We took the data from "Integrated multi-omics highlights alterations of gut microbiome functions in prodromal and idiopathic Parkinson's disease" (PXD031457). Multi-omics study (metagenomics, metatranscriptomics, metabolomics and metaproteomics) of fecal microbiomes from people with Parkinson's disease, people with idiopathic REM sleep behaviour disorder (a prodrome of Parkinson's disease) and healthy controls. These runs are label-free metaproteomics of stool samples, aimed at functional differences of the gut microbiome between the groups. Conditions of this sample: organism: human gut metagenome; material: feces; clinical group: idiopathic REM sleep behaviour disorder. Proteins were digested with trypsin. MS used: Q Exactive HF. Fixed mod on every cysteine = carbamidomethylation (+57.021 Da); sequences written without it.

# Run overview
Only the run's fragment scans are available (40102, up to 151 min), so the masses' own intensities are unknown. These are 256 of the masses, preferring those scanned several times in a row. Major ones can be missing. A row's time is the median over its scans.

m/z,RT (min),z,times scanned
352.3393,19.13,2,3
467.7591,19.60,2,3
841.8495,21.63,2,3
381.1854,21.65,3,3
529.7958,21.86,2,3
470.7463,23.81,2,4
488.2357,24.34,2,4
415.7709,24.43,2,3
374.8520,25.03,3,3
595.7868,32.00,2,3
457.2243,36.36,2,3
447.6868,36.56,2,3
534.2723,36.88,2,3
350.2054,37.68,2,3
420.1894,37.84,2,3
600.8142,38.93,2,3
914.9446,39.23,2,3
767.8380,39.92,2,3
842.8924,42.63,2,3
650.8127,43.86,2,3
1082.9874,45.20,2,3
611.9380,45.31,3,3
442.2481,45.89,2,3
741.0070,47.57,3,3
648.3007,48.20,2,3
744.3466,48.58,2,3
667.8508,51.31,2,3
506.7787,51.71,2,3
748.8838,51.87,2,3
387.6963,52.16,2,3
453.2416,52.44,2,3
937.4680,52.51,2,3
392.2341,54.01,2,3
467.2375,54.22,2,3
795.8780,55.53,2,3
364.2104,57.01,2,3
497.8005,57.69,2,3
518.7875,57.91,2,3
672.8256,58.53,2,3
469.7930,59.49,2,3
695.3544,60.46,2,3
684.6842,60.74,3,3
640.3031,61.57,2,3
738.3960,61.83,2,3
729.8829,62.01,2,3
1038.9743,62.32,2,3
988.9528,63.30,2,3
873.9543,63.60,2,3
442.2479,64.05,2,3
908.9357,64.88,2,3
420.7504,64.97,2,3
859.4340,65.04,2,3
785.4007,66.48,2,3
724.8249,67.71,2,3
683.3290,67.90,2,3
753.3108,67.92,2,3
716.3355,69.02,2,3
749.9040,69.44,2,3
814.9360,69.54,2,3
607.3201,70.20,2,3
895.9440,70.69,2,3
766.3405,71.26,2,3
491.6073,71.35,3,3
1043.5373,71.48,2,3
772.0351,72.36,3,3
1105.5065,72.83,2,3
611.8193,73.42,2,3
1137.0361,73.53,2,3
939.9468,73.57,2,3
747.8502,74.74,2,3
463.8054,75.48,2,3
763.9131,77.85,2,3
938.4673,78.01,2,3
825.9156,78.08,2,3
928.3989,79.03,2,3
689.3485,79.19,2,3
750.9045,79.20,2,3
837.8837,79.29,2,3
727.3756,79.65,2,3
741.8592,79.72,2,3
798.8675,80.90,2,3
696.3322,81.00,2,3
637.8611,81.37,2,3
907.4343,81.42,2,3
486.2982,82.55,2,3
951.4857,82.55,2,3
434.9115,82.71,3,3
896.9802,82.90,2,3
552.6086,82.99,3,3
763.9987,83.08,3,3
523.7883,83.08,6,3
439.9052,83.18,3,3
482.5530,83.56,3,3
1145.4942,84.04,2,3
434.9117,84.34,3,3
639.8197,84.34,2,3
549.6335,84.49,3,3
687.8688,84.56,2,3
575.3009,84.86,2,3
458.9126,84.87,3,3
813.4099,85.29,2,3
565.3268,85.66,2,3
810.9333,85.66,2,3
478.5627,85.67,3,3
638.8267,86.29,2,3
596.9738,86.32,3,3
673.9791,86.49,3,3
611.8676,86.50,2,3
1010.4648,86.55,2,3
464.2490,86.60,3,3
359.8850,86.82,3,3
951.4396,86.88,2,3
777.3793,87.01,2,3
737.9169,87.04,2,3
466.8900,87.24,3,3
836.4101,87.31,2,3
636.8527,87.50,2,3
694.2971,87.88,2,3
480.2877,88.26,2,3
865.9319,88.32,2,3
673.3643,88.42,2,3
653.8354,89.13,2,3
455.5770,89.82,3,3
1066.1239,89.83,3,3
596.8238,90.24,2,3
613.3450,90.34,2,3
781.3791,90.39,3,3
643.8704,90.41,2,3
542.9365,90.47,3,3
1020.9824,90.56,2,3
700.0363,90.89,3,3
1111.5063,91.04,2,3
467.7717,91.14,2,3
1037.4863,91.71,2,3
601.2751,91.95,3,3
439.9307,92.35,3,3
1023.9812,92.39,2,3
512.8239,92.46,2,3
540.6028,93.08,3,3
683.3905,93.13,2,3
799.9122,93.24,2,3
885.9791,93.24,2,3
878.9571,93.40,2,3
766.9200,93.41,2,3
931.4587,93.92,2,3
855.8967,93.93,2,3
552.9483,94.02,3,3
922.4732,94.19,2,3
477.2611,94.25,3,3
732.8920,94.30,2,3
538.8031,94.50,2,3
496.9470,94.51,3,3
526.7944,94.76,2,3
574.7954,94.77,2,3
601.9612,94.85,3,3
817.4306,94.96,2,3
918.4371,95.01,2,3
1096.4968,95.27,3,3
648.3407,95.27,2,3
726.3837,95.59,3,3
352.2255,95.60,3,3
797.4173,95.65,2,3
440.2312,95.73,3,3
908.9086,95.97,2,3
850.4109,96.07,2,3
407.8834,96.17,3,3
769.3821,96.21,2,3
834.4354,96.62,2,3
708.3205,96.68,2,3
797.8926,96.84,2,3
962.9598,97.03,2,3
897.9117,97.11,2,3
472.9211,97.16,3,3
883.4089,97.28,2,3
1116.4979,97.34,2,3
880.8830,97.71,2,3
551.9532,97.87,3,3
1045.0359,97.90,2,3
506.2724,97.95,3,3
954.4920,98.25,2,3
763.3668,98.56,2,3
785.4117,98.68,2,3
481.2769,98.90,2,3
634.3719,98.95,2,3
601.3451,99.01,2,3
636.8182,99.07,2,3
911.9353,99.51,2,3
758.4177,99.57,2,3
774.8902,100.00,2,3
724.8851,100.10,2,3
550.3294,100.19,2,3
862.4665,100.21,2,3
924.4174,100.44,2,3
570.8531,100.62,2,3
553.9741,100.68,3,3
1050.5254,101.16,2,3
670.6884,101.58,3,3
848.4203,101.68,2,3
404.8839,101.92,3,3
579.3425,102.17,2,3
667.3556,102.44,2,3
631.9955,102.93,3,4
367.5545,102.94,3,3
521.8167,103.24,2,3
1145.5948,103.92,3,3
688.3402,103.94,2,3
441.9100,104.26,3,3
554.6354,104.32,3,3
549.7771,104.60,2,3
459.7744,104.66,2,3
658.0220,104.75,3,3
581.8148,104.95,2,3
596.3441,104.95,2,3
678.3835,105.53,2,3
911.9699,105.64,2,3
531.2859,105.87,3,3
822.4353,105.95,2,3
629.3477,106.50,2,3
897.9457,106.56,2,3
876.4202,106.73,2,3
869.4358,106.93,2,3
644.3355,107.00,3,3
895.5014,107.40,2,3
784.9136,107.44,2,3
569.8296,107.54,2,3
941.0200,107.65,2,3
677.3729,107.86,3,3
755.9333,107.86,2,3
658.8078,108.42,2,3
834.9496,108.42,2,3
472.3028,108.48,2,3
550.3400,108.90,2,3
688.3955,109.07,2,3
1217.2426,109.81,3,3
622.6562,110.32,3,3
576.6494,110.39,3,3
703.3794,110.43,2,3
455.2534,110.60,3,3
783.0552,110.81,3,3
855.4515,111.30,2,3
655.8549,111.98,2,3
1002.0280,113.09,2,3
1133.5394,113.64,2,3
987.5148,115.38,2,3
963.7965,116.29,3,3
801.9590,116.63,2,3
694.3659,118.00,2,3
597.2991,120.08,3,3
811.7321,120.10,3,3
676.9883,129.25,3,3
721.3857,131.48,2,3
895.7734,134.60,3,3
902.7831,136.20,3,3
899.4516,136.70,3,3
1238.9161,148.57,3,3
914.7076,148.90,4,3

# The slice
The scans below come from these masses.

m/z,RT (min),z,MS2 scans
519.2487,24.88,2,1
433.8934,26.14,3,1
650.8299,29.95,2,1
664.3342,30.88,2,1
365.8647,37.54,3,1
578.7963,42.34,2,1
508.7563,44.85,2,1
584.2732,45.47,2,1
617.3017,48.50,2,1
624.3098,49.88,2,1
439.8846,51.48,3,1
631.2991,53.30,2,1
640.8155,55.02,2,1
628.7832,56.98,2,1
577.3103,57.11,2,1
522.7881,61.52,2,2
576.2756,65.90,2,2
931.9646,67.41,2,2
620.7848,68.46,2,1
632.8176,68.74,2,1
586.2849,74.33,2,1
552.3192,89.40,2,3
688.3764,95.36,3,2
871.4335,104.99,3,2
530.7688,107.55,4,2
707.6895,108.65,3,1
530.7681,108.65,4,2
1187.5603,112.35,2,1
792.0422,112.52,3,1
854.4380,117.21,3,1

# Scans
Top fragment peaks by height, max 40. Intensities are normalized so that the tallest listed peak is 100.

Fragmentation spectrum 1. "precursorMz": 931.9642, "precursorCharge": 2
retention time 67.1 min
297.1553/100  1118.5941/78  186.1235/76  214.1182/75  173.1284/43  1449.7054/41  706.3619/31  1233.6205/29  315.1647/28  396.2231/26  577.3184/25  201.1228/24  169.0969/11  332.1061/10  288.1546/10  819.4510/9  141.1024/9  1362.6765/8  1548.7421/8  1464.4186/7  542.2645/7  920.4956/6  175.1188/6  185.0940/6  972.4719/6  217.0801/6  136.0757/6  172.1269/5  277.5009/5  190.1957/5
Peptide: NVTVSEDPTTIETTEVK
Confidence in the match: near certain, 99%
Other possibilities: none
Assigned peaks: 173.1284 [int VT-CO], 186.1235 [a2], 201.1228 [int VT], 214.1182 [b2], 217.0801 [int SE], 288.1546 [int TVS], 297.1553 [b3-H2O], 315.1647 [b3], 332.1061 [int SED], 396.2231 [b4-H2O], 577.3184 [y5], 706.3619 [y6], 819.4510 [y7], 920.4956 [y8], 1118.5941 [y10], 1233.6205 [y11], 1362.6765 [y12], 1449.7054 [y13]

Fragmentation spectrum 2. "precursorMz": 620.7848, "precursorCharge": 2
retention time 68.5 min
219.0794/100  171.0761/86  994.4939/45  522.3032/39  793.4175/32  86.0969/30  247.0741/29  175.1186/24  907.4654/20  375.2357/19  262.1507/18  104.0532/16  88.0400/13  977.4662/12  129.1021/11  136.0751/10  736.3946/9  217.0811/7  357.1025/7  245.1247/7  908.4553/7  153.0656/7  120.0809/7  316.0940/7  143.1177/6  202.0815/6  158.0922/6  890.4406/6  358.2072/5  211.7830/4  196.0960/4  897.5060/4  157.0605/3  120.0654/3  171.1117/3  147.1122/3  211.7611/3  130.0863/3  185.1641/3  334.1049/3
Peptide: DMSNGDVFLSR
Confidence in the match: near certain, 99%
Other possibilities: none
Assigned peaks: 86.0969 [immonium L/I], 88.0400 [a1], 104.0532 [immonium M], 120.0809 [immonium F], 158.0922 [y1-NH3], 175.1186 [y1], 202.0815 [int SN], 219.0794 [a2], 245.1247 [y2-NH3], 247.0741 [b2], 262.1507 [y2], 316.0940 [b3-H2O], 334.1049 [b3], 358.2072 [y3-NH3], 375.2357 [y3], 522.3032 [y4], 736.3946 [y6], 793.4175 [y7], 890.4406 [y8-NH3], 907.4654 [y8], 977.4662 [y9-NH3], 994.4939 [y9]

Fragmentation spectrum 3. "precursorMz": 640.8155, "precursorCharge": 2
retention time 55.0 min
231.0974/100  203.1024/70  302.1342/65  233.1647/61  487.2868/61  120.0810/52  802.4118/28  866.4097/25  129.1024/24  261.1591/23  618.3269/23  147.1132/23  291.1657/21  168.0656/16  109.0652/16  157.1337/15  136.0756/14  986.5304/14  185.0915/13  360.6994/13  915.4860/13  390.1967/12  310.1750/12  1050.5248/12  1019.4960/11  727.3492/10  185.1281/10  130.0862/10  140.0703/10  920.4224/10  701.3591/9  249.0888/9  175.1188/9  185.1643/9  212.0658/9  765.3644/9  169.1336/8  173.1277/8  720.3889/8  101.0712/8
Peptide: TEALTM[Oxidation]MPVGSK
Confidence in the match: near certain, 98%
Other possibilities: none
Assigned peaks: 129.1024 [y1-H2O], 130.0862 [y1-NH3], 147.1132 [y1], 157.1337 [int AL-CO], 185.1281 [int AL], 203.1024 [a2], 231.0974 [b2], 249.0888 [int TM[Oxidation]], 291.1657 [y3], 302.1342 [b3], 487.2868 [y5], 618.3269 [y6], 701.3591 [y7-CH4SO], 765.3644 [y7], 802.4118 [y8-CH4SO], 866.4097 [y8], 986.5304 [y10-CH4SO], 1050.5248 [y10]

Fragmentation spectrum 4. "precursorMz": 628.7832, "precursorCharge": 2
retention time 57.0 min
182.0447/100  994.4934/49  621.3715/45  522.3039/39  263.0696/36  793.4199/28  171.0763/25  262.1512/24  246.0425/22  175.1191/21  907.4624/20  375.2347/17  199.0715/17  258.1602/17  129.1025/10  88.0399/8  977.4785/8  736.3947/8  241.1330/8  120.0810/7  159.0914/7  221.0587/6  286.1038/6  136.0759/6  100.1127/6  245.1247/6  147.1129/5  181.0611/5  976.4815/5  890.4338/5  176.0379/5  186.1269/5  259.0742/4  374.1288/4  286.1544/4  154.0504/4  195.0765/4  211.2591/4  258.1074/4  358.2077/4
Relative to scan 2, the neutral mass is about 16.00 Da heavier. Recurring here: scan 2's y1, y2, y3, y4, y6, y7, y8 and y9. Moved by the same mass: scan 2's b2 to 263.0696.
Peptide: DM[Oxidation]SNGDVFLSR
Confidence in the match: near certain, 99%
Other possibilities: none
Assigned peaks: 88.0399 [a1], 120.0810 [immonium F], 175.1191 [y1], 199.0715 [b2-CH4SO], 245.1247 [y2-NH3], 262.1512 [y2], 263.0696 [b2], 286.1038 [b3-CH4SO], 358.2077 [y3-NH3], 374.1288 [int SNGD], 375.2347 [y3], 522.3039 [y4], 621.3715 [y5], 736.3947 [y6], 793.4199 [y7], 890.4338 [y8-NH3], 907.4624 [y8], 976.4815 [y9-H2O], 994.4934 [y9]

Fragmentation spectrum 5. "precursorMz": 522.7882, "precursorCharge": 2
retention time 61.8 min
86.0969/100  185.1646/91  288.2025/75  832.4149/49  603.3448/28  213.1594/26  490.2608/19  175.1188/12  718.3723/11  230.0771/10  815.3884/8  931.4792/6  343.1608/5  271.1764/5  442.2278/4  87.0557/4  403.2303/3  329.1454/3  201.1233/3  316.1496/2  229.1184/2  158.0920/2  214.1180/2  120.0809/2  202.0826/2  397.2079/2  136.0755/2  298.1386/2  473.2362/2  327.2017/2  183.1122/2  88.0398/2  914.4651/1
Peptide: LVNDISDLR
Confidence in the match: near certain, 99%
Other possibilities: none
Assigned peaks: 86.0969 [immonium L/I], 87.0557 [immonium N], 88.0398 [immonium D], 158.0920 [y1-NH3], 175.1188 [y1], 183.1122 [int IS-H2O], 185.1646 [a2], 201.1233 [int IS], 202.0826 [int ND-CO], 213.1594 [b2], 214.1180 [int VN], 229.1184 [int DI], 230.0771 [int ND], 271.1764 [y2-NH3], 288.2025 [y2], 298.1386 [int DIS-H2O], 316.1496 [int DIS], 327.2017 [b3], 329.1454 [int VND], 343.1608 [int NDI], 403.2303 [y3], 442.2278 [b4], 473.2362 [y4-NH3], 490.2608 [y4], 603.3448 [y5], 718.3723 [y6], 815.3884 [y7-NH3], 832.4149 [y7], 931.4792 [y8]

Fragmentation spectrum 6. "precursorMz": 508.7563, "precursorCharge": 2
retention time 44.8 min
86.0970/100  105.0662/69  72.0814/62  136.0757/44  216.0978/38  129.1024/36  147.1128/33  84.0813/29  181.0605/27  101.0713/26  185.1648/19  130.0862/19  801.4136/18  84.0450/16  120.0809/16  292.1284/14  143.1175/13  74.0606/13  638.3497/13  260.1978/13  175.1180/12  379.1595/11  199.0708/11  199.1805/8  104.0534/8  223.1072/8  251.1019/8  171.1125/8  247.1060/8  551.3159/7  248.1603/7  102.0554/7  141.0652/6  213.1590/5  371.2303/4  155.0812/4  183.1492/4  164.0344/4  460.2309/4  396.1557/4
Peptide: SQYSYQLK
Confidence in the match: near certain, 99%
Other possibilities: none
Assigned peaks: 84.0450 [immonium Q-NH3], 84.0813 [immonium K-NH3], 86.0970 [immonium L/I], 101.0713 [immonium Q], 129.1024 [y1-H2O], 130.0862 [y1-NH3], 136.0757 [immonium Y], 147.1128 [y1], 199.0708 [b2-NH3], 216.0978 [b2], 223.1072 [int YS-CO], 251.1019 [int YS], 260.1978 [y2], 292.1284 [int QY], 371.2303 [y3-NH3], 379.1595 [b3], 551.3159 [y4], 638.3497 [y5], 801.4136 [y6]

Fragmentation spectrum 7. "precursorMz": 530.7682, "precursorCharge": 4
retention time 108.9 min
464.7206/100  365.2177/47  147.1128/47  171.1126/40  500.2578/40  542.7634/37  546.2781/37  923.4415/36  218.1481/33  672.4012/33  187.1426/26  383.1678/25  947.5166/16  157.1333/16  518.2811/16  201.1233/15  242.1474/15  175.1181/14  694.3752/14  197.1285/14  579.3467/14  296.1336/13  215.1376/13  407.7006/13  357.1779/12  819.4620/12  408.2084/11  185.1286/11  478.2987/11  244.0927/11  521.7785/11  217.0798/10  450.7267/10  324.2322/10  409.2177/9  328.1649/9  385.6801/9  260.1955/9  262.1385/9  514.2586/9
Peptide: GTHIHPGNNVGIGGDDTLFAK
Confidence in the match: near certain, 99%
Other possibilities: none
Assigned peaks: 147.1128 [y1], 171.1126 [int GI], 187.1426 [int TL-CO], 197.1285 [int TL-H2O], 201.1233 [y2-NH3], 215.1376 [int TL], 217.0798 [int DT], 218.1481 [y2], 296.1336 [b3], 365.2177 [y3], 383.1678 [int PGNN], 407.7006 [b8^2+], 409.2177 [b4], 464.7206 [b9^2+], 478.2987 [y4], 514.2586 [b10^2+], 518.2811 [a5], 542.7634 [b11^2+], 546.2781 [b5], 579.3467 [y5], 694.3752 [y6], 923.4415 [y9]

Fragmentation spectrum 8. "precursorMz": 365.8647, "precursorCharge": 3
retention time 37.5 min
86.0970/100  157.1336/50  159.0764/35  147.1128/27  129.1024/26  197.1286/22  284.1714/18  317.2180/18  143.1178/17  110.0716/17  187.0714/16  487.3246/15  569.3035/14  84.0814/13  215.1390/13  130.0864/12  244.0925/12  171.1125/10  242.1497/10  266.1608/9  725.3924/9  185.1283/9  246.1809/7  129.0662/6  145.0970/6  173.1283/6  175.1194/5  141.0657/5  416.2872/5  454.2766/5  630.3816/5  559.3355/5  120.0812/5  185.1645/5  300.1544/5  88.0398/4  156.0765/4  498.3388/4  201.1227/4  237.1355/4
Peptide: AIDAGVDAVHK
Confidence in the match: near certain, 99%
Other possibilities: none
Assigned peaks: 84.0814 [immonium K-NH3], 86.0970 [immonium L/I], 88.0398 [immonium D], 110.0716 [immonium H], 129.0662 [int AG], 129.1024 [y1-H2O], 130.0864 [y1-NH3], 143.1178 [int AV-CO], 147.1128 [y1], 157.1336 [a2], 159.0764 [int DA-CO], 171.1125 [int AV], 185.1283 [b2], 187.0714 [int DA], 237.1355 [int VH], 244.0925 [int DAG], 266.1608 [y2-H2O], 284.1714 [y2], 300.1544 [b3], 454.2766 [y4], 569.3035 [y5], 725.3924 [y7]

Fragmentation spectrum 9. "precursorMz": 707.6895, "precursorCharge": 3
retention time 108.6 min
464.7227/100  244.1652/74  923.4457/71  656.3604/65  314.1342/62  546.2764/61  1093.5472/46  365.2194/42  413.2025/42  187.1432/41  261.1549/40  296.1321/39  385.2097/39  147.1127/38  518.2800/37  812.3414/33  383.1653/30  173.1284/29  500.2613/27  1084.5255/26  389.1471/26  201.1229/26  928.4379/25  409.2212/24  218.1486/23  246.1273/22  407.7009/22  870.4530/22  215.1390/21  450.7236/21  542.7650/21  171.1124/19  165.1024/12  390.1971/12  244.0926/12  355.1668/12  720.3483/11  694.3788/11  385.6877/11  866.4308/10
Peptide: GTHIHPGNNVGIGGDDTLFAK at M+1
Confidence in the match: near certain, 99%
Other possibilities: none
Assigned peaks: 147.1127 [y1], 171.1124 [int GI], 187.1432 [int TL-CO], 201.1229 [y2-NH3], 215.1390 [int TL], 218.1486 [y2], 296.1321 [b3], 365.2194 [y3], 383.1653 [int PGNN], 407.7009 [b8^2+], 409.2212 [b4], 464.7227 [b9^2+], 518.2800 [a5], 542.7650 [b11^2+], 546.2764 [b5], 694.3788 [y6], 866.4308 [y8], 923.4457 [y9], 928.4379 [b9], 1084.5255 [b11], 1093.5472 [y11]

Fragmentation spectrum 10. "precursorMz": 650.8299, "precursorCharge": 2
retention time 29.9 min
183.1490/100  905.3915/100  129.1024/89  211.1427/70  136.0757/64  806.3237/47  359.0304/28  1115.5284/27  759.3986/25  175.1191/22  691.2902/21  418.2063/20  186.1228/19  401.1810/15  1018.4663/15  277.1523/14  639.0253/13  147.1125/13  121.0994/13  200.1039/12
Peptide: GKPIVN[Deamidated]SADAGDR
Confidence in the match: near certain, 98%
Other possibilities: none
Assigned peaks: 175.1191 [y1], 186.1228 [b2], 401.1810 [y4-NH3], 418.2063 [y4], 691.2902 [y7], 806.3237 [y8], 905.3915 [y9], 1018.4663 [y10], 1115.5284 [y11]

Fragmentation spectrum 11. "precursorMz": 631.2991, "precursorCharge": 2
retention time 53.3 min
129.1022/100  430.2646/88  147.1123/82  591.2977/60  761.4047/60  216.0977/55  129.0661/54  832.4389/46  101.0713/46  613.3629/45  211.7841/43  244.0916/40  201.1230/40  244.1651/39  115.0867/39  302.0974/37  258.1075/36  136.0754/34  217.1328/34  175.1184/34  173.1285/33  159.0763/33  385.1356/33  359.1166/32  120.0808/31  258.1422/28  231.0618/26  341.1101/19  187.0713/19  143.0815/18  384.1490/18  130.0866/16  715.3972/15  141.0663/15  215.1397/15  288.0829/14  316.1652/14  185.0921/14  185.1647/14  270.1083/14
Peptide: AGDDAAGLSIS[Formyl]EK
Confidence in the match: toss-up, 45%
Other possibilities: AGDDAAGLS[Formyl]ISEK, toss-up, 45%
Assigned peaks for the first candidate: 101.0713 [a2], 129.0661 [b2], 129.1022 [y1-H2O], 130.0866 [y1-NH3], 147.1123 [y1], 216.0977 [a3], 244.0916 [b3], 258.1075 [int DAA], 258.1422 [y2-H2O], 288.0829 [int GDD], 302.0974 [int DDA], 341.1101 [b4-H2O], 359.1166 [b4], 591.2977 [y5], 761.4047 [y7], 832.4389 [y8]

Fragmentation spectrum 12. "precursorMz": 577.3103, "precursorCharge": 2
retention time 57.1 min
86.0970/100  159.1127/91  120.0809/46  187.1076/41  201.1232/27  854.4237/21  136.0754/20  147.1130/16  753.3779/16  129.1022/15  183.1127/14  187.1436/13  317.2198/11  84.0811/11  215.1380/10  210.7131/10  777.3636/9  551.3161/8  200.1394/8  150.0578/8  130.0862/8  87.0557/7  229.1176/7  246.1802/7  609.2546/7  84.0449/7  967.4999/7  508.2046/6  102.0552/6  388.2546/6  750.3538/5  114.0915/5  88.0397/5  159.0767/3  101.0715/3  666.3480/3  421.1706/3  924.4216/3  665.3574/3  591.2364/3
Peptide: SVITSDYAAVK
Confidence in the match: near certain, 99%
Other possibilities: none
Assigned peaks: 84.0811 [immonium K-NH3], 86.0970 [immonium L/I], 88.0397 [immonium D], 129.1022 [y1-H2O], 130.0862 [y1-NH3], 136.0754 [immonium Y], 147.1130 [y1], 159.1127 [a2], 187.1076 [b2], 187.1436 [int IT-CO], 215.1380 [int IT], 246.1802 [y2], 317.2198 [y3], 388.2546 [y4], 421.1706 [int DYAA], 551.3161 [y5], 666.3480 [y6], 753.3779 [y7], 854.4237 [y8], 967.4999 [y9]

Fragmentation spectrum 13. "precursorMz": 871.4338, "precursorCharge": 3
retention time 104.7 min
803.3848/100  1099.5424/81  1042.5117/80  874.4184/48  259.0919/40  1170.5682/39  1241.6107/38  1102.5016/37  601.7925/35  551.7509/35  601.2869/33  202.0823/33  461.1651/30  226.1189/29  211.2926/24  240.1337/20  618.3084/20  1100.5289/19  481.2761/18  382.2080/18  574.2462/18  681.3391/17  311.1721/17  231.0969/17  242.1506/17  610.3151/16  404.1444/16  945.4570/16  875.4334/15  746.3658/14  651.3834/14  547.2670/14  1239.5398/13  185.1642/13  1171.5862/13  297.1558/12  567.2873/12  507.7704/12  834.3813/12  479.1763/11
Peptide: no reliable match

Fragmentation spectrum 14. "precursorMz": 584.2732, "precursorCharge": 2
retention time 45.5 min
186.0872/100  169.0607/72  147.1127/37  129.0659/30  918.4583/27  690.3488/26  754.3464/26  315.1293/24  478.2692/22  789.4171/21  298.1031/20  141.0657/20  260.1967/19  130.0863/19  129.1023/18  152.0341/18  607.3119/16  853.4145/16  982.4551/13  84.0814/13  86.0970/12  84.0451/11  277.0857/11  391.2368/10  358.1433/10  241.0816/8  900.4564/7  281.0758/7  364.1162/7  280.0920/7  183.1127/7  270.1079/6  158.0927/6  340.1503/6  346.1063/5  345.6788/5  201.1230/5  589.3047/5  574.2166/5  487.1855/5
Peptide: GQEVM[Oxidation]ESMLK
Confidence in the match: near certain, 99%
Other possibilities: none
Assigned peaks: 84.0451 [immonium E-H2O], 84.0814 [immonium K-NH3], 86.0970 [immonium L/I], 129.1023 [y1-H2O], 130.0863 [y1-NH3], 147.1127 [y1], 158.0927 [a2], 169.0607 [b2-NH3], 186.0872 [b2], 260.1967 [y2], 277.0857 [int M[Oxidation]E], 298.1031 [b3-NH3], 315.1293 [b3], 346.1063 [int M[Oxidation]ES-H2O], 364.1162 [int M[Oxidation]ES], 391.2368 [y3], 478.2692 [y4], 589.3047 [y5-H2O], 607.3119 [y5], 690.3488 [y6-CH4SO], 754.3464 [y6], 789.4171 [y7-CH4SO], 853.4145 [y7], 918.4583 [y8-CH4SO], 982.4551 [y8]

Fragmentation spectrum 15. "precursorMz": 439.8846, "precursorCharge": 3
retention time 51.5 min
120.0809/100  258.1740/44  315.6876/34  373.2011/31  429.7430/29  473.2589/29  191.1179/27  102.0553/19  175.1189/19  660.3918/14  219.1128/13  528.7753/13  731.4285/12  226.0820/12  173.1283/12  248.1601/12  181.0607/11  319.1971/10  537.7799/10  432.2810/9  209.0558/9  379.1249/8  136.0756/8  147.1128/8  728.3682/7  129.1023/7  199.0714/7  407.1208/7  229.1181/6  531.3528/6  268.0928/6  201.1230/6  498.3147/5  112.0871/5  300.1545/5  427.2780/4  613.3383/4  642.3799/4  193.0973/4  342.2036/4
Peptide: ENESLDS[Formyl]ALRR
Confidence in the match: very likely, 90%
Other possibilities: none
Assigned peaks: 102.0553 [a1], 112.0871 [immonium R-NH3], 173.1283 [int SL-CO], 175.1189 [y1], 201.1230 [int SL], 226.0820 [b2-H2O], 229.1181 [int LD], 258.1740 [y4^2+], 300.1545 [int S[Formyl]AL], 315.6876 [y5^2+], 373.2011 [y6^2+], 427.2780 [y3-NH3], 429.7430 [y7^2+], 473.2589 [y8^2+], 498.3147 [y4-NH3], 528.7753 [y9-H2O^2+], 537.7799 [y9^2+], 613.3383 [y5-NH3], 728.3682 [y6-NH3]

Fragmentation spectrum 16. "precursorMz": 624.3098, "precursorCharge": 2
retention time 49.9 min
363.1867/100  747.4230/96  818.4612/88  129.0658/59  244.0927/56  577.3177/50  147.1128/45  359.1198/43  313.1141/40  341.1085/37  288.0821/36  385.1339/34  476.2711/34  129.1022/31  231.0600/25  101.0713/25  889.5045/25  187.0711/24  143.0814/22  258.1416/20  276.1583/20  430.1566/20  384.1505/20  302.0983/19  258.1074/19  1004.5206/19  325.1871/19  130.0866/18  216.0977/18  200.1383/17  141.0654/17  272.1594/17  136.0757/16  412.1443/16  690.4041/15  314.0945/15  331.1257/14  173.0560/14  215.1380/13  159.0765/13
Peptide: no peptide assigned

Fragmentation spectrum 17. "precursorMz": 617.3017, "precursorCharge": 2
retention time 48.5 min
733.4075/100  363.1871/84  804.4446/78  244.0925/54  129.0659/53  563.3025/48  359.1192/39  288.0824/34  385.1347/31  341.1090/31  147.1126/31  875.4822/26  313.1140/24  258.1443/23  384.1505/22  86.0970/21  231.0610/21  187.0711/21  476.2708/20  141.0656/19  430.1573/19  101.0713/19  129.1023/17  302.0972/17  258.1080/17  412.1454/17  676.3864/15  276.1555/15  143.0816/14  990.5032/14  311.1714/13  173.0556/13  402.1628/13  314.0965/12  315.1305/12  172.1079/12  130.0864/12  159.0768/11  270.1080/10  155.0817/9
Peptide: AGDDAAGLSISEK
Confidence in the match: near certain, 99%
Other possibilities: none
Assigned peaks: 86.0970 [immonium L/I], 101.0713 [a2], 129.0659 [b2], 129.1023 [y1-H2O], 130.0864 [y1-NH3], 143.0816 [int AA], 147.1126 [y1], 159.0768 [int DA-CO], 173.0556 [int GD], 187.0711 [int DA], 231.0610 [int DD], 244.0925 [b3], 258.1080 [int DAA], 258.1443 [y2-H2O], 276.1555 [y2], 288.0824 [int GDD], 302.0972 [int DDA], 315.1305 [int DAAG], 341.1090 [b4-H2O], 359.1192 [b4], 363.1871 [y3], 402.1628 [a5], 412.1454 [b5-H2O], 430.1573 [b5], 476.2708 [y4], 563.3025 [y5], 676.3864 [y6], 733.4075 [y7], 804.4446 [y8], 875.4822 [y9], 990.5032 [y10]

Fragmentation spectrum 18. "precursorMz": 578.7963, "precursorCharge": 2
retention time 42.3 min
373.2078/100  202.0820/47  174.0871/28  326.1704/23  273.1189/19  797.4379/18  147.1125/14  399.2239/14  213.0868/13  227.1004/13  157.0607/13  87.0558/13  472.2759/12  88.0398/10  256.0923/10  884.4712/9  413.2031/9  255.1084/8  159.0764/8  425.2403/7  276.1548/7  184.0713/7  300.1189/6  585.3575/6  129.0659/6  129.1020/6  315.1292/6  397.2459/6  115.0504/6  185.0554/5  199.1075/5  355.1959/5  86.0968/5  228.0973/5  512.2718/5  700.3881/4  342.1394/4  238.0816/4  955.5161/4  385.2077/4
Peptide: NSASPDIVPEK
Confidence in the match: near certain, 99%
Other possibilities: none
Assigned peaks: 86.0968 [immonium L/I], 87.0558 [a1], 88.0398 [immonium D], 129.1020 [y1-H2O], 147.1125 [y1], 159.0764 [int SA], 174.0871 [a2], 184.0713 [b2-H2O], 185.0554 [b2-NH3], 199.1075 [int PE-CO], 202.0820 [b2], 213.0868 [int PD], 227.1004 [int PE], 255.1084 [b3-H2O], 256.0923 [b3-NH3], 273.1189 [b3], 276.1548 [y2], 300.1189 [int SPD], 326.1704 [int PDI], 342.1394 [b4-H2O], 355.1959 [y3-H2O], 373.2078 [y3], 399.2239 [y7^2+], 413.2031 [int SPDI], 425.2403 [int PDIV], 472.2759 [y4], 585.3575 [y5], 700.3881 [y6], 797.4379 [y7], 884.4712 [y8], 955.5161 [y9]

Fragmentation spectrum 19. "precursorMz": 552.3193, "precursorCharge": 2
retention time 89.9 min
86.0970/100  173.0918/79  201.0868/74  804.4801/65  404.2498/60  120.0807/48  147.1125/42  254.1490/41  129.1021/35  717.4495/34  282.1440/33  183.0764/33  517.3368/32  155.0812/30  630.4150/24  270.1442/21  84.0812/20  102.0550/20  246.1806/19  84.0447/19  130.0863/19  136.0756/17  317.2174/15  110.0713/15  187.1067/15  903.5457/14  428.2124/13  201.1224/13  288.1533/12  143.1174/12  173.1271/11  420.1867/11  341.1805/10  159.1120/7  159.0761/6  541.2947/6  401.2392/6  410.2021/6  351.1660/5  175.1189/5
Peptide: EAVSSLISAVK
Confidence in the match: near certain, 99%
Other possibilities: none
Assigned peaks: 84.0447 [immonium E-H2O], 84.0812 [immonium K-NH3], 86.0970 [immonium L/I], 102.0550 [a1], 129.1021 [y1-H2O], 130.0863 [y1-NH3], 147.1125 [y1], 159.0761 [int SA], 159.1120 [int VS-CO], 173.0918 [a2], 173.1271 [int SL-CO], 183.0764 [b2-H2O], 187.1067 [int VS], 201.0868 [b2], 201.1224 [int SL], 246.1806 [y2], 270.1442 [int SSL-H2O], 282.1440 [b3-H2O], 288.1533 [int SSL], 317.2174 [y3], 401.2392 [int SSLI], 404.2498 [y4], 517.3368 [y5], 630.4150 [y6], 717.4495 [y7], 804.4801 [y8], 903.5457 [y9]

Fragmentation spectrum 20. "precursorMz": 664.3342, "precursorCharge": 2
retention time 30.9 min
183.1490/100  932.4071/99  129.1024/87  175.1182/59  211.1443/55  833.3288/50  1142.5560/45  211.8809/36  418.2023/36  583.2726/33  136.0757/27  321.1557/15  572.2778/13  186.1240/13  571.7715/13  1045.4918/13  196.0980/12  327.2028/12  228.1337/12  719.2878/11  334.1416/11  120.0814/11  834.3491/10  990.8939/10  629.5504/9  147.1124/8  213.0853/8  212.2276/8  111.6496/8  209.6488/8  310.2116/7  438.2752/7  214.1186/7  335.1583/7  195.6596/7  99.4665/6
Against scan 10, the neutral mass is about 27.01 Da heavier. Recurring here: scan 10's b2, y1 and y4. Moved by the same mass: that scan's y8 to 833.3288, y9 to 932.4071, y10 to 1045.4918, y11 to 1142.5560.
Peptide: GKPIVNS[Formyl]ADAGDR
Confidence in the match: very likely, 85%
Other possibilities: none
Assigned peaks: 175.1182 [y1], 186.1240 [b2], 310.2116 [int PIV], 327.2028 [int IVN], 418.2023 [y4], 571.7715 [y11^2+], 572.2778 [y11^2+ iso1], 719.2878 [y7], 833.3288 [y8], 932.4071 [y9], 1045.4918 [y10], 1142.5560 [y11]

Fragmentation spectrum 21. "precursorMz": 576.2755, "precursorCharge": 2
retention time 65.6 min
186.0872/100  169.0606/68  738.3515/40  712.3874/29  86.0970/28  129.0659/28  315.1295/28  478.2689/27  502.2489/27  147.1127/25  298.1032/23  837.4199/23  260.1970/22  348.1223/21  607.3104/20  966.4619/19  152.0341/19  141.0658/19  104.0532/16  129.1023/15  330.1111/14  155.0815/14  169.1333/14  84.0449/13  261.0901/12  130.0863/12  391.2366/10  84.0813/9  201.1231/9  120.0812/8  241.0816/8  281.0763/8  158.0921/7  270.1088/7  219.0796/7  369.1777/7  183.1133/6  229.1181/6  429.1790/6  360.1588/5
Compared with scan 14, this peptide measures about 16.00 Da lighter. Shared peaks include that scan's b2, b3, y1, y2, y3, y4 and y5. Shifted by that mass: scan 14's y6 to 738.3515, y7 to 837.4199, y8 to 966.4619.
Peptide: GQEVMESMLK
Confidence in the match: near certain, 99%
Other possibilities: none
Assigned peaks: 84.0449 [immonium E-H2O], 84.0813 [immonium K-NH3], 86.0970 [immonium L/I], 104.0532 [immonium M], 129.1023 [y1-H2O], 130.0863 [y1-NH3], 147.1127 [y1], 158.0921 [a2], 169.0606 [b2-NH3], 186.0872 [b2], 201.1231 [int EV-CO], 219.0796 [int SM], 229.1181 [int EV], 260.1970 [y2], 261.0901 [int ME], 298.1032 [b3-NH3], 315.1295 [b3], 330.1111 [int MES-H2O], 348.1223 [int MES], 360.1588 [int EVM], 391.2366 [y3], 478.2689 [y4], 607.3104 [y5], 738.3515 [y6], 837.4199 [y7], 966.4619 [y8]

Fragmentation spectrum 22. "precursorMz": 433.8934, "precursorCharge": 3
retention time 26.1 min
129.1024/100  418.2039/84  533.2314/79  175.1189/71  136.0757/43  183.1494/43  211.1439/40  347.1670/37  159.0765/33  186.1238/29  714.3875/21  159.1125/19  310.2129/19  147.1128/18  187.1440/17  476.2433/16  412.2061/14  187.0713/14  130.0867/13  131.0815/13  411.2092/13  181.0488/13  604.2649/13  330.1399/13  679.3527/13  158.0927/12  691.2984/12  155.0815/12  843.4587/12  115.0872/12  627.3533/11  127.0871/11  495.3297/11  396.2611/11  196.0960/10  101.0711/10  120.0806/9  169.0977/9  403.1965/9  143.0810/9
Compared with scan 10, the neutral mass is about 0.99 Da lighter. The peaks in common include scan 10's b2, y1, y4 and y7.
Peptide: GKPIVNSADAGDR
Confidence in the match: near certain, 99%
Other possibilities: none
Assigned peaks: 131.0815 [int SA-CO], 158.0927 [y1-NH3], 159.0765 [int SA], 169.0977 [b2-NH3], 175.1189 [y1], 183.1494 [int PI-CO], 186.1238 [b2], 187.0713 [int AD], 211.1439 [int PI], 310.2129 [int PIV], 330.1399 [y3-NH3], 347.1670 [y3], 396.2611 [b4], 418.2039 [y4], 495.3297 [b5], 533.2314 [y5], 604.2649 [y6], 691.2984 [y7]

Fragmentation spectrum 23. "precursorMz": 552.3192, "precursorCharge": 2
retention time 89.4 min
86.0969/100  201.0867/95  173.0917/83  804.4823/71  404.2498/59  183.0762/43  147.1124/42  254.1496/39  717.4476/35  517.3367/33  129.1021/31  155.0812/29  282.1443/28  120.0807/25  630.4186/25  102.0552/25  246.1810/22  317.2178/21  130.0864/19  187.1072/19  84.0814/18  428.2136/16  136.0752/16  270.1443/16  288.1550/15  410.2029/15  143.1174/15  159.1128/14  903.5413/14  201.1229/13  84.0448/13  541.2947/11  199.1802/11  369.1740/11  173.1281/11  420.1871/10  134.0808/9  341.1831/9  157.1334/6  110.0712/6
Same precursor as scan 19. The peaks in common include that scan's y2, y3, y4, y5, y6, y7, y8 and y9.
Peptide: EAVSSLISAVK
Confidence in the match: near certain, 99%
Other possibilities: none
Assigned peaks: 84.0448 [immonium E-H2O], 84.0814 [immonium K-NH3], 86.0969 [immonium L/I], 102.0552 [a1], 129.1021 [y1-H2O], 130.0864 [y1-NH3], 147.1124 [y1], 159.1128 [int VS-CO], 173.0917 [a2], 173.1281 [int SL-CO], 183.0762 [b2-H2O], 187.1072 [int VS], 201.0867 [b2], 201.1229 [int SL], 246.1810 [y2], 270.1443 [int SSL-H2O], 282.1443 [b3-H2O], 288.1550 [int SSL], 317.2178 [y3], 369.1740 [b4-H2O], 404.2498 [y4], 517.3367 [y5], 630.4186 [y6], 717.4476 [y7], 804.4823 [y8], 903.5413 [y9]

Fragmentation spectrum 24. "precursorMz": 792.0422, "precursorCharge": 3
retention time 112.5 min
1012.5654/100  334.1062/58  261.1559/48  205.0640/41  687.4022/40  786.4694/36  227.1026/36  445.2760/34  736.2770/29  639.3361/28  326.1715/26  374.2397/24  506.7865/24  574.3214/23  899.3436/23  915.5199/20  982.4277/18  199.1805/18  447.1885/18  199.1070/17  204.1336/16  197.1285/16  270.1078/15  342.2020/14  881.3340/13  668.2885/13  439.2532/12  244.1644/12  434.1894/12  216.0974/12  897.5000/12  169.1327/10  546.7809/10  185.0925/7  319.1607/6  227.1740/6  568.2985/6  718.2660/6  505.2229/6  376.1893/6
Peptide: M[Oxidation]GELSSDYFTTNPEVLEAIGGK
Confidence in the match: near certain, 99%
Other possibilities: none
Assigned peaks: 199.1070 [int PE-CO], 204.1336 [y2], 205.0640 [b2], 216.0974 [int TN], 227.1026 [int PE], 261.1559 [y3], 270.1078 [b3-CH4SO], 326.1715 [int PEV], 334.1062 [b3], 342.2020 [int EVL], 374.2397 [y4], 439.2532 [int PEVL], 445.2760 [y5], 447.1885 [b4], 506.7865 [y10^2+], 568.2985 [int PEVLE], 574.3214 [y6], 639.3361 [int PEVLEA], 687.4022 [y7], 718.2660 [b7-H2O], 736.2770 [b7], 786.4694 [y8], 881.3340 [b8-H2O], 897.5000 [y9-H2O], 899.3436 [b8], 915.5199 [y9], 1012.5654 [y10]

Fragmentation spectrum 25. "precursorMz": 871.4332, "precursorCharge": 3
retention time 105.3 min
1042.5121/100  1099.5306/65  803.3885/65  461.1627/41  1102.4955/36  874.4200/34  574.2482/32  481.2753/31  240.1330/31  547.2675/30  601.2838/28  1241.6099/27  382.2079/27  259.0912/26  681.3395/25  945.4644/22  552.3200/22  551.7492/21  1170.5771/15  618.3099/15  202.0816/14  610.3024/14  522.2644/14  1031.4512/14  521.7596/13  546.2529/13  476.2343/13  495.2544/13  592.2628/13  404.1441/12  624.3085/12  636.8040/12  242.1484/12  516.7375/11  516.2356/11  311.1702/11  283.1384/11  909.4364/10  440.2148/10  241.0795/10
Peptide: unassigned

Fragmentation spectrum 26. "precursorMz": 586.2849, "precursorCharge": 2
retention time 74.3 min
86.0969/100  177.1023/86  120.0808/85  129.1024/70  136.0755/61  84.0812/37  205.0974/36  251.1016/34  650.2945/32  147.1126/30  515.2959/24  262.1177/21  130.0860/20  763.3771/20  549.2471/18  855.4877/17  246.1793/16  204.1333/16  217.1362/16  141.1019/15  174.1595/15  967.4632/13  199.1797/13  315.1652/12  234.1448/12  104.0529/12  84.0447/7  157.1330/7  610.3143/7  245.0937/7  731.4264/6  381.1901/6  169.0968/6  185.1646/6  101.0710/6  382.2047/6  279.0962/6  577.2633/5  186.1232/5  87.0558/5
Peptide: unassigned

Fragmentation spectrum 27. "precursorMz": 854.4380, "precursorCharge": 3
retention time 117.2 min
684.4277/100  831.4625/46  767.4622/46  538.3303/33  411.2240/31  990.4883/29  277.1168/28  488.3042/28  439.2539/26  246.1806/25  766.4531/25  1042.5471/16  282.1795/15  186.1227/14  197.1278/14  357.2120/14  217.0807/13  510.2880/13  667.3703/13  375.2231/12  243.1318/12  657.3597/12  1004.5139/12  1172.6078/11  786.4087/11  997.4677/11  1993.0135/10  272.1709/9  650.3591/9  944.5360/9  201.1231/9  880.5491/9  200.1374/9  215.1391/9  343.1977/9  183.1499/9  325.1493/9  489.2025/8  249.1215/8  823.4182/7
Peptide: AGKPALEVFEEAM[Oxidation]N[Deamidated]NIMPLLEVK at M+1
Confidence in the match: toss-up, 45%
Other possibilities: AGKPALEVFEEAM[Oxidation]NN[Deamidated]IMPLLEVK at M+1, toss-up, 40%
Assigned peaks for the first candidate: 246.1806 [y2], 282.1795 [int PAL], 357.2120 [y3-H2O], 375.2231 [y3], 411.2240 [int PALE], 488.3042 [y4], 510.2880 [int PALEV], 538.3303 [b6], 650.3591 [b7-NH3], 657.3597 [int PALEVF], 667.3703 [b7], 766.4531 [b8], 767.4622 [b8 iso1], 1042.5471 [b10]

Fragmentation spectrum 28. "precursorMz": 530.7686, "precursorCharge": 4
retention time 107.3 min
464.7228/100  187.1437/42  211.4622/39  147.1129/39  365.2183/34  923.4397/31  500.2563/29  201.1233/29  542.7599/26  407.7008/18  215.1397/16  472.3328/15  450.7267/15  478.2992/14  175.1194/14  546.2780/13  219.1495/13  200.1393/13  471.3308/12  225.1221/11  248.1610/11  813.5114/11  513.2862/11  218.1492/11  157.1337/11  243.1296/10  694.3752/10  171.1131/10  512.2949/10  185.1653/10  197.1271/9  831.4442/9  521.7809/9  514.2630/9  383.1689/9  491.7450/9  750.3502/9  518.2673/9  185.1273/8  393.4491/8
The same precursor as scan 7, but 2 min earlier. Recurring here: that scan's b10^2+, b11^2+, y1, y2, y3, y4, y6 and y9.
Peptide: GTHIHPGNNVGIGGDDTLFAK
Confidence in the match: near certain, 99%
Other possibilities: none
Assigned peaks: 147.1129 [y1], 171.1131 [int GI], 187.1437 [int TL-CO], 197.1271 [int TL-H2O], 200.1393 [y2-H2O], 201.1233 [y2-NH3], 215.1397 [int TL], 218.1492 [y2], 365.2183 [y3], 383.1689 [int PGNN], 407.7008 [b8^2+], 464.7228 [b9^2+], 478.2992 [y4], 514.2630 [b10^2+], 542.7599 [b11^2+], 546.2780 [b5], 694.3752 [y6], 923.4397 [y9]

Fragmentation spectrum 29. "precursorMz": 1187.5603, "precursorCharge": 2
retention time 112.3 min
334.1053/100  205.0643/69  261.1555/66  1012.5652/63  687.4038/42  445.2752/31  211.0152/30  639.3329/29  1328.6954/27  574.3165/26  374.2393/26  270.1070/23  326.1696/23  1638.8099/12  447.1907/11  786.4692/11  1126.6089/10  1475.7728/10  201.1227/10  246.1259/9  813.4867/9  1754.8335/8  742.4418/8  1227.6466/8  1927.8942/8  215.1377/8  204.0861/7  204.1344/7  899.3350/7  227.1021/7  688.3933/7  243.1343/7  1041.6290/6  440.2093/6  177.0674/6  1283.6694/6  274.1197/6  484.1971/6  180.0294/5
The same neutral mass as scan 24, in a different charge state and at about the same time. The peaks in common include that scan's y2, y3, y4, y5, y6, y7, y8 and y10.
Peptide: M[Oxidation]GELSSDYFTTNPEVLEAIGGK
Confidence in the match: near certain, 99%
Other possibilities: none
Assigned peaks: 177.0674 [a2], 201.1227 [int LS], 204.1344 [y2], 205.0643 [b2], 215.1377 [int EL-CO], 227.1021 [int PE], 243.1343 [int EL], 261.1555 [y3], 270.1070 [b3-CH4SO], 326.1696 [int PEV], 334.1053 [b3], 374.2393 [y4], 440.2093 [int NPEV], 445.2752 [y5], 447.1907 [b4], 574.3165 [y6], 639.3329 [int PEVLEA], 687.4038 [y7], 786.4692 [y8], 899.3350 [b8], 1012.5652 [y10], 1126.6089 [y11], 1227.6466 [y12], 1328.6954 [y13], 1475.7728 [y14], 1638.8099 [y15], 1927.8942 [y18]

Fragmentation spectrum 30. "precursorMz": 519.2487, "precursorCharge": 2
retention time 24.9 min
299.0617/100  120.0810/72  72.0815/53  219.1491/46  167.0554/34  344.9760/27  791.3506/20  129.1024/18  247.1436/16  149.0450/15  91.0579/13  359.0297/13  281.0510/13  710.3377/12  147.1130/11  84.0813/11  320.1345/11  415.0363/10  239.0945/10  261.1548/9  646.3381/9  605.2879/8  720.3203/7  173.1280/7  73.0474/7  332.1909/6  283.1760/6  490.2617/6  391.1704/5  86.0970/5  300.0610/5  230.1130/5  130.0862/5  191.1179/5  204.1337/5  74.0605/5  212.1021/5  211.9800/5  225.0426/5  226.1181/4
Peptide: VFADDGTANK
Confidence in the match: near certain, 99%
Other possibilities: none
Assigned peaks: 72.0815 [immonium V], 74.0605 [immonium T], 84.0813 [immonium K-NH3], 120.0810 [immonium F], 129.1024 [y1-H2O], 130.0862 [y1-NH3], 147.1130 [y1], 212.1021 [int GTA-H2O], 219.1491 [a2], 230.1130 [int GTA], 247.1436 [b2], 261.1548 [y2], 332.1909 [y3], 490.2617 [y5], 605.2879 [y6], 720.3203 [y7], 791.3506 [y8]

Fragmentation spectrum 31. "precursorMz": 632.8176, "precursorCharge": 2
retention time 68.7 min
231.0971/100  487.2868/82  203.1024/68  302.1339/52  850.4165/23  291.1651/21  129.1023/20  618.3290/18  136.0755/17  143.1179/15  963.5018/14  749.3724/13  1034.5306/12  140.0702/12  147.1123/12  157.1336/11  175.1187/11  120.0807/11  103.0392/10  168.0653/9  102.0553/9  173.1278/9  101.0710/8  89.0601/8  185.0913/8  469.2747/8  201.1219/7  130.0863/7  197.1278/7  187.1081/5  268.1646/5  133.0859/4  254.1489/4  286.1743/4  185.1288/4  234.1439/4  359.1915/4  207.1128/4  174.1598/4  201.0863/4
Relative to scan 3, the neutral mass is about 16.00 Da lighter. Shared peaks include scan 3's b2, b3, y1, y3, y5 and y6. Moved by the same mass: scan 3's y7 to 749.3724, y8 to 850.4165, y10 to 1034.5306.
Peptide: TEALTMMPVGSK
Confidence in the match: near certain, 99%
Other possibilities: none
Assigned peaks: 102.0553 [immonium E], 129.1023 [y1-H2O], 130.0863 [y1-NH3], 147.1123 [y1], 157.1336 [int AL-CO], 185.1288 [int AL], 197.1278 [int PV], 201.0863 [int EA], 203.1024 [a2], 231.0971 [b2], 234.1439 [y2], 254.1489 [int PVG], 268.1646 [int ALT-H2O], 286.1743 [int ALT], 291.1651 [y3], 302.1339 [b3], 469.2747 [y5-H2O], 487.2868 [y5], 618.3290 [y6], 749.3724 [y7], 850.4165 [y8], 963.5018 [y9], 1034.5306 [y10]

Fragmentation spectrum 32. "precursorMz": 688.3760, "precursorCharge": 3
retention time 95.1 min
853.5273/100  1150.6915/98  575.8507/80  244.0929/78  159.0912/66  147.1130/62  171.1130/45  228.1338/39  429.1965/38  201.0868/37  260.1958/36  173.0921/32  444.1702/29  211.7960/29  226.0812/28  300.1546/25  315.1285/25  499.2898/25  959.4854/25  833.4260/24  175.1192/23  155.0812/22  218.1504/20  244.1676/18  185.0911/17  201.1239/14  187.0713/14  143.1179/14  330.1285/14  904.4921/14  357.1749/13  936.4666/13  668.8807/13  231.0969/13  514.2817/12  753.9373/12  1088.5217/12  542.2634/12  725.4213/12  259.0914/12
Peptide: AENEIGIGEPSLPSRPVVAK
Confidence in the match: near certain, 99%
Other possibilities: none
Assigned peaks: 143.1179 [int IG-CO], 147.1130 [y1], 171.1130 [int IG], 173.0921 [a2], 185.0911 [int PS], 187.0713 [int GE], 201.0868 [b2], 201.1239 [y2-NH3], 218.1504 [y2], 226.0812 [int EN-H2O], 228.1338 [int GIG], 244.0929 [int EN], 300.1546 [int EIG], 315.1285 [b3], 357.1749 [int NEI], 444.1702 [b4], 575.8507 [y11^2+], 668.8807 [y13^2+], 725.4213 [y14^2+], 753.9373 [y15^2+], 853.5273 [y8], 1150.6915 [y11]

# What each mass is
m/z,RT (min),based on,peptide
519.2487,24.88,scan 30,VFADDGTANK
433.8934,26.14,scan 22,GKPIVNSADAGDR
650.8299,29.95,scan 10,GKPIVN[Deamidated]SADAGDR
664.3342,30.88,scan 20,GKPIVNS[Formyl]ADAGDR
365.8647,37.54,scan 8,AIDAGVDAVHK
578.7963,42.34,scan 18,NSASPDIVPEK
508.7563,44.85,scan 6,SQYSYQLK
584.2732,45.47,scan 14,GQEVM[Oxidation]ESMLK
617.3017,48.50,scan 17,AGDDAAGLSISEK
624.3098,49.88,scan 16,not assigned
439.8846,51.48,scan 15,ENESLDS[Formyl]ALRR
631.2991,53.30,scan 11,AGDDAAGLSIS[Formyl]EK (site uncertain)
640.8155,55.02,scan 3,TEALTM[Oxidation]MPVGSK
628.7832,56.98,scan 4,DM[Oxidation]SNGDVFLSR
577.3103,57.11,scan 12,SVITSDYAAVK
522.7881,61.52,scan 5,LVNDISDLR
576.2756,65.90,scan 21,GQEVMESMLK
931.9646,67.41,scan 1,NVTVSEDPTTIETTEVK
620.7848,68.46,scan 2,DMSNGDVFLSR
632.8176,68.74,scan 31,TEALTMMPVGSK
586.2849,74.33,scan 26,not assigned
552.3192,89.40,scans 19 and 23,EAVSSLISAVK
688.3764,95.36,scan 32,AENEIGIGEPSLPSRPVVAK
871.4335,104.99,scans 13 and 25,not assigned
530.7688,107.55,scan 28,GTHIHPGNNVGIGGDDTLFAK
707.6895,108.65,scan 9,GTHIHPGNNVGIGGDDTLFAK at M+1
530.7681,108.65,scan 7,GTHIHPGNNVGIGGDDTLFAK
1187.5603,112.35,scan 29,M[Oxidation]GELSSDYFTTNPEVLEAIGGK
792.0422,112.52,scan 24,M[Oxidation]GELSSDYFTTNPEVLEAIGGK
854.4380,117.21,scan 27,AGKPALEVFEEAM[Oxidation]N[Deamidated]NIMPLLEVK at M+1 (uncertain)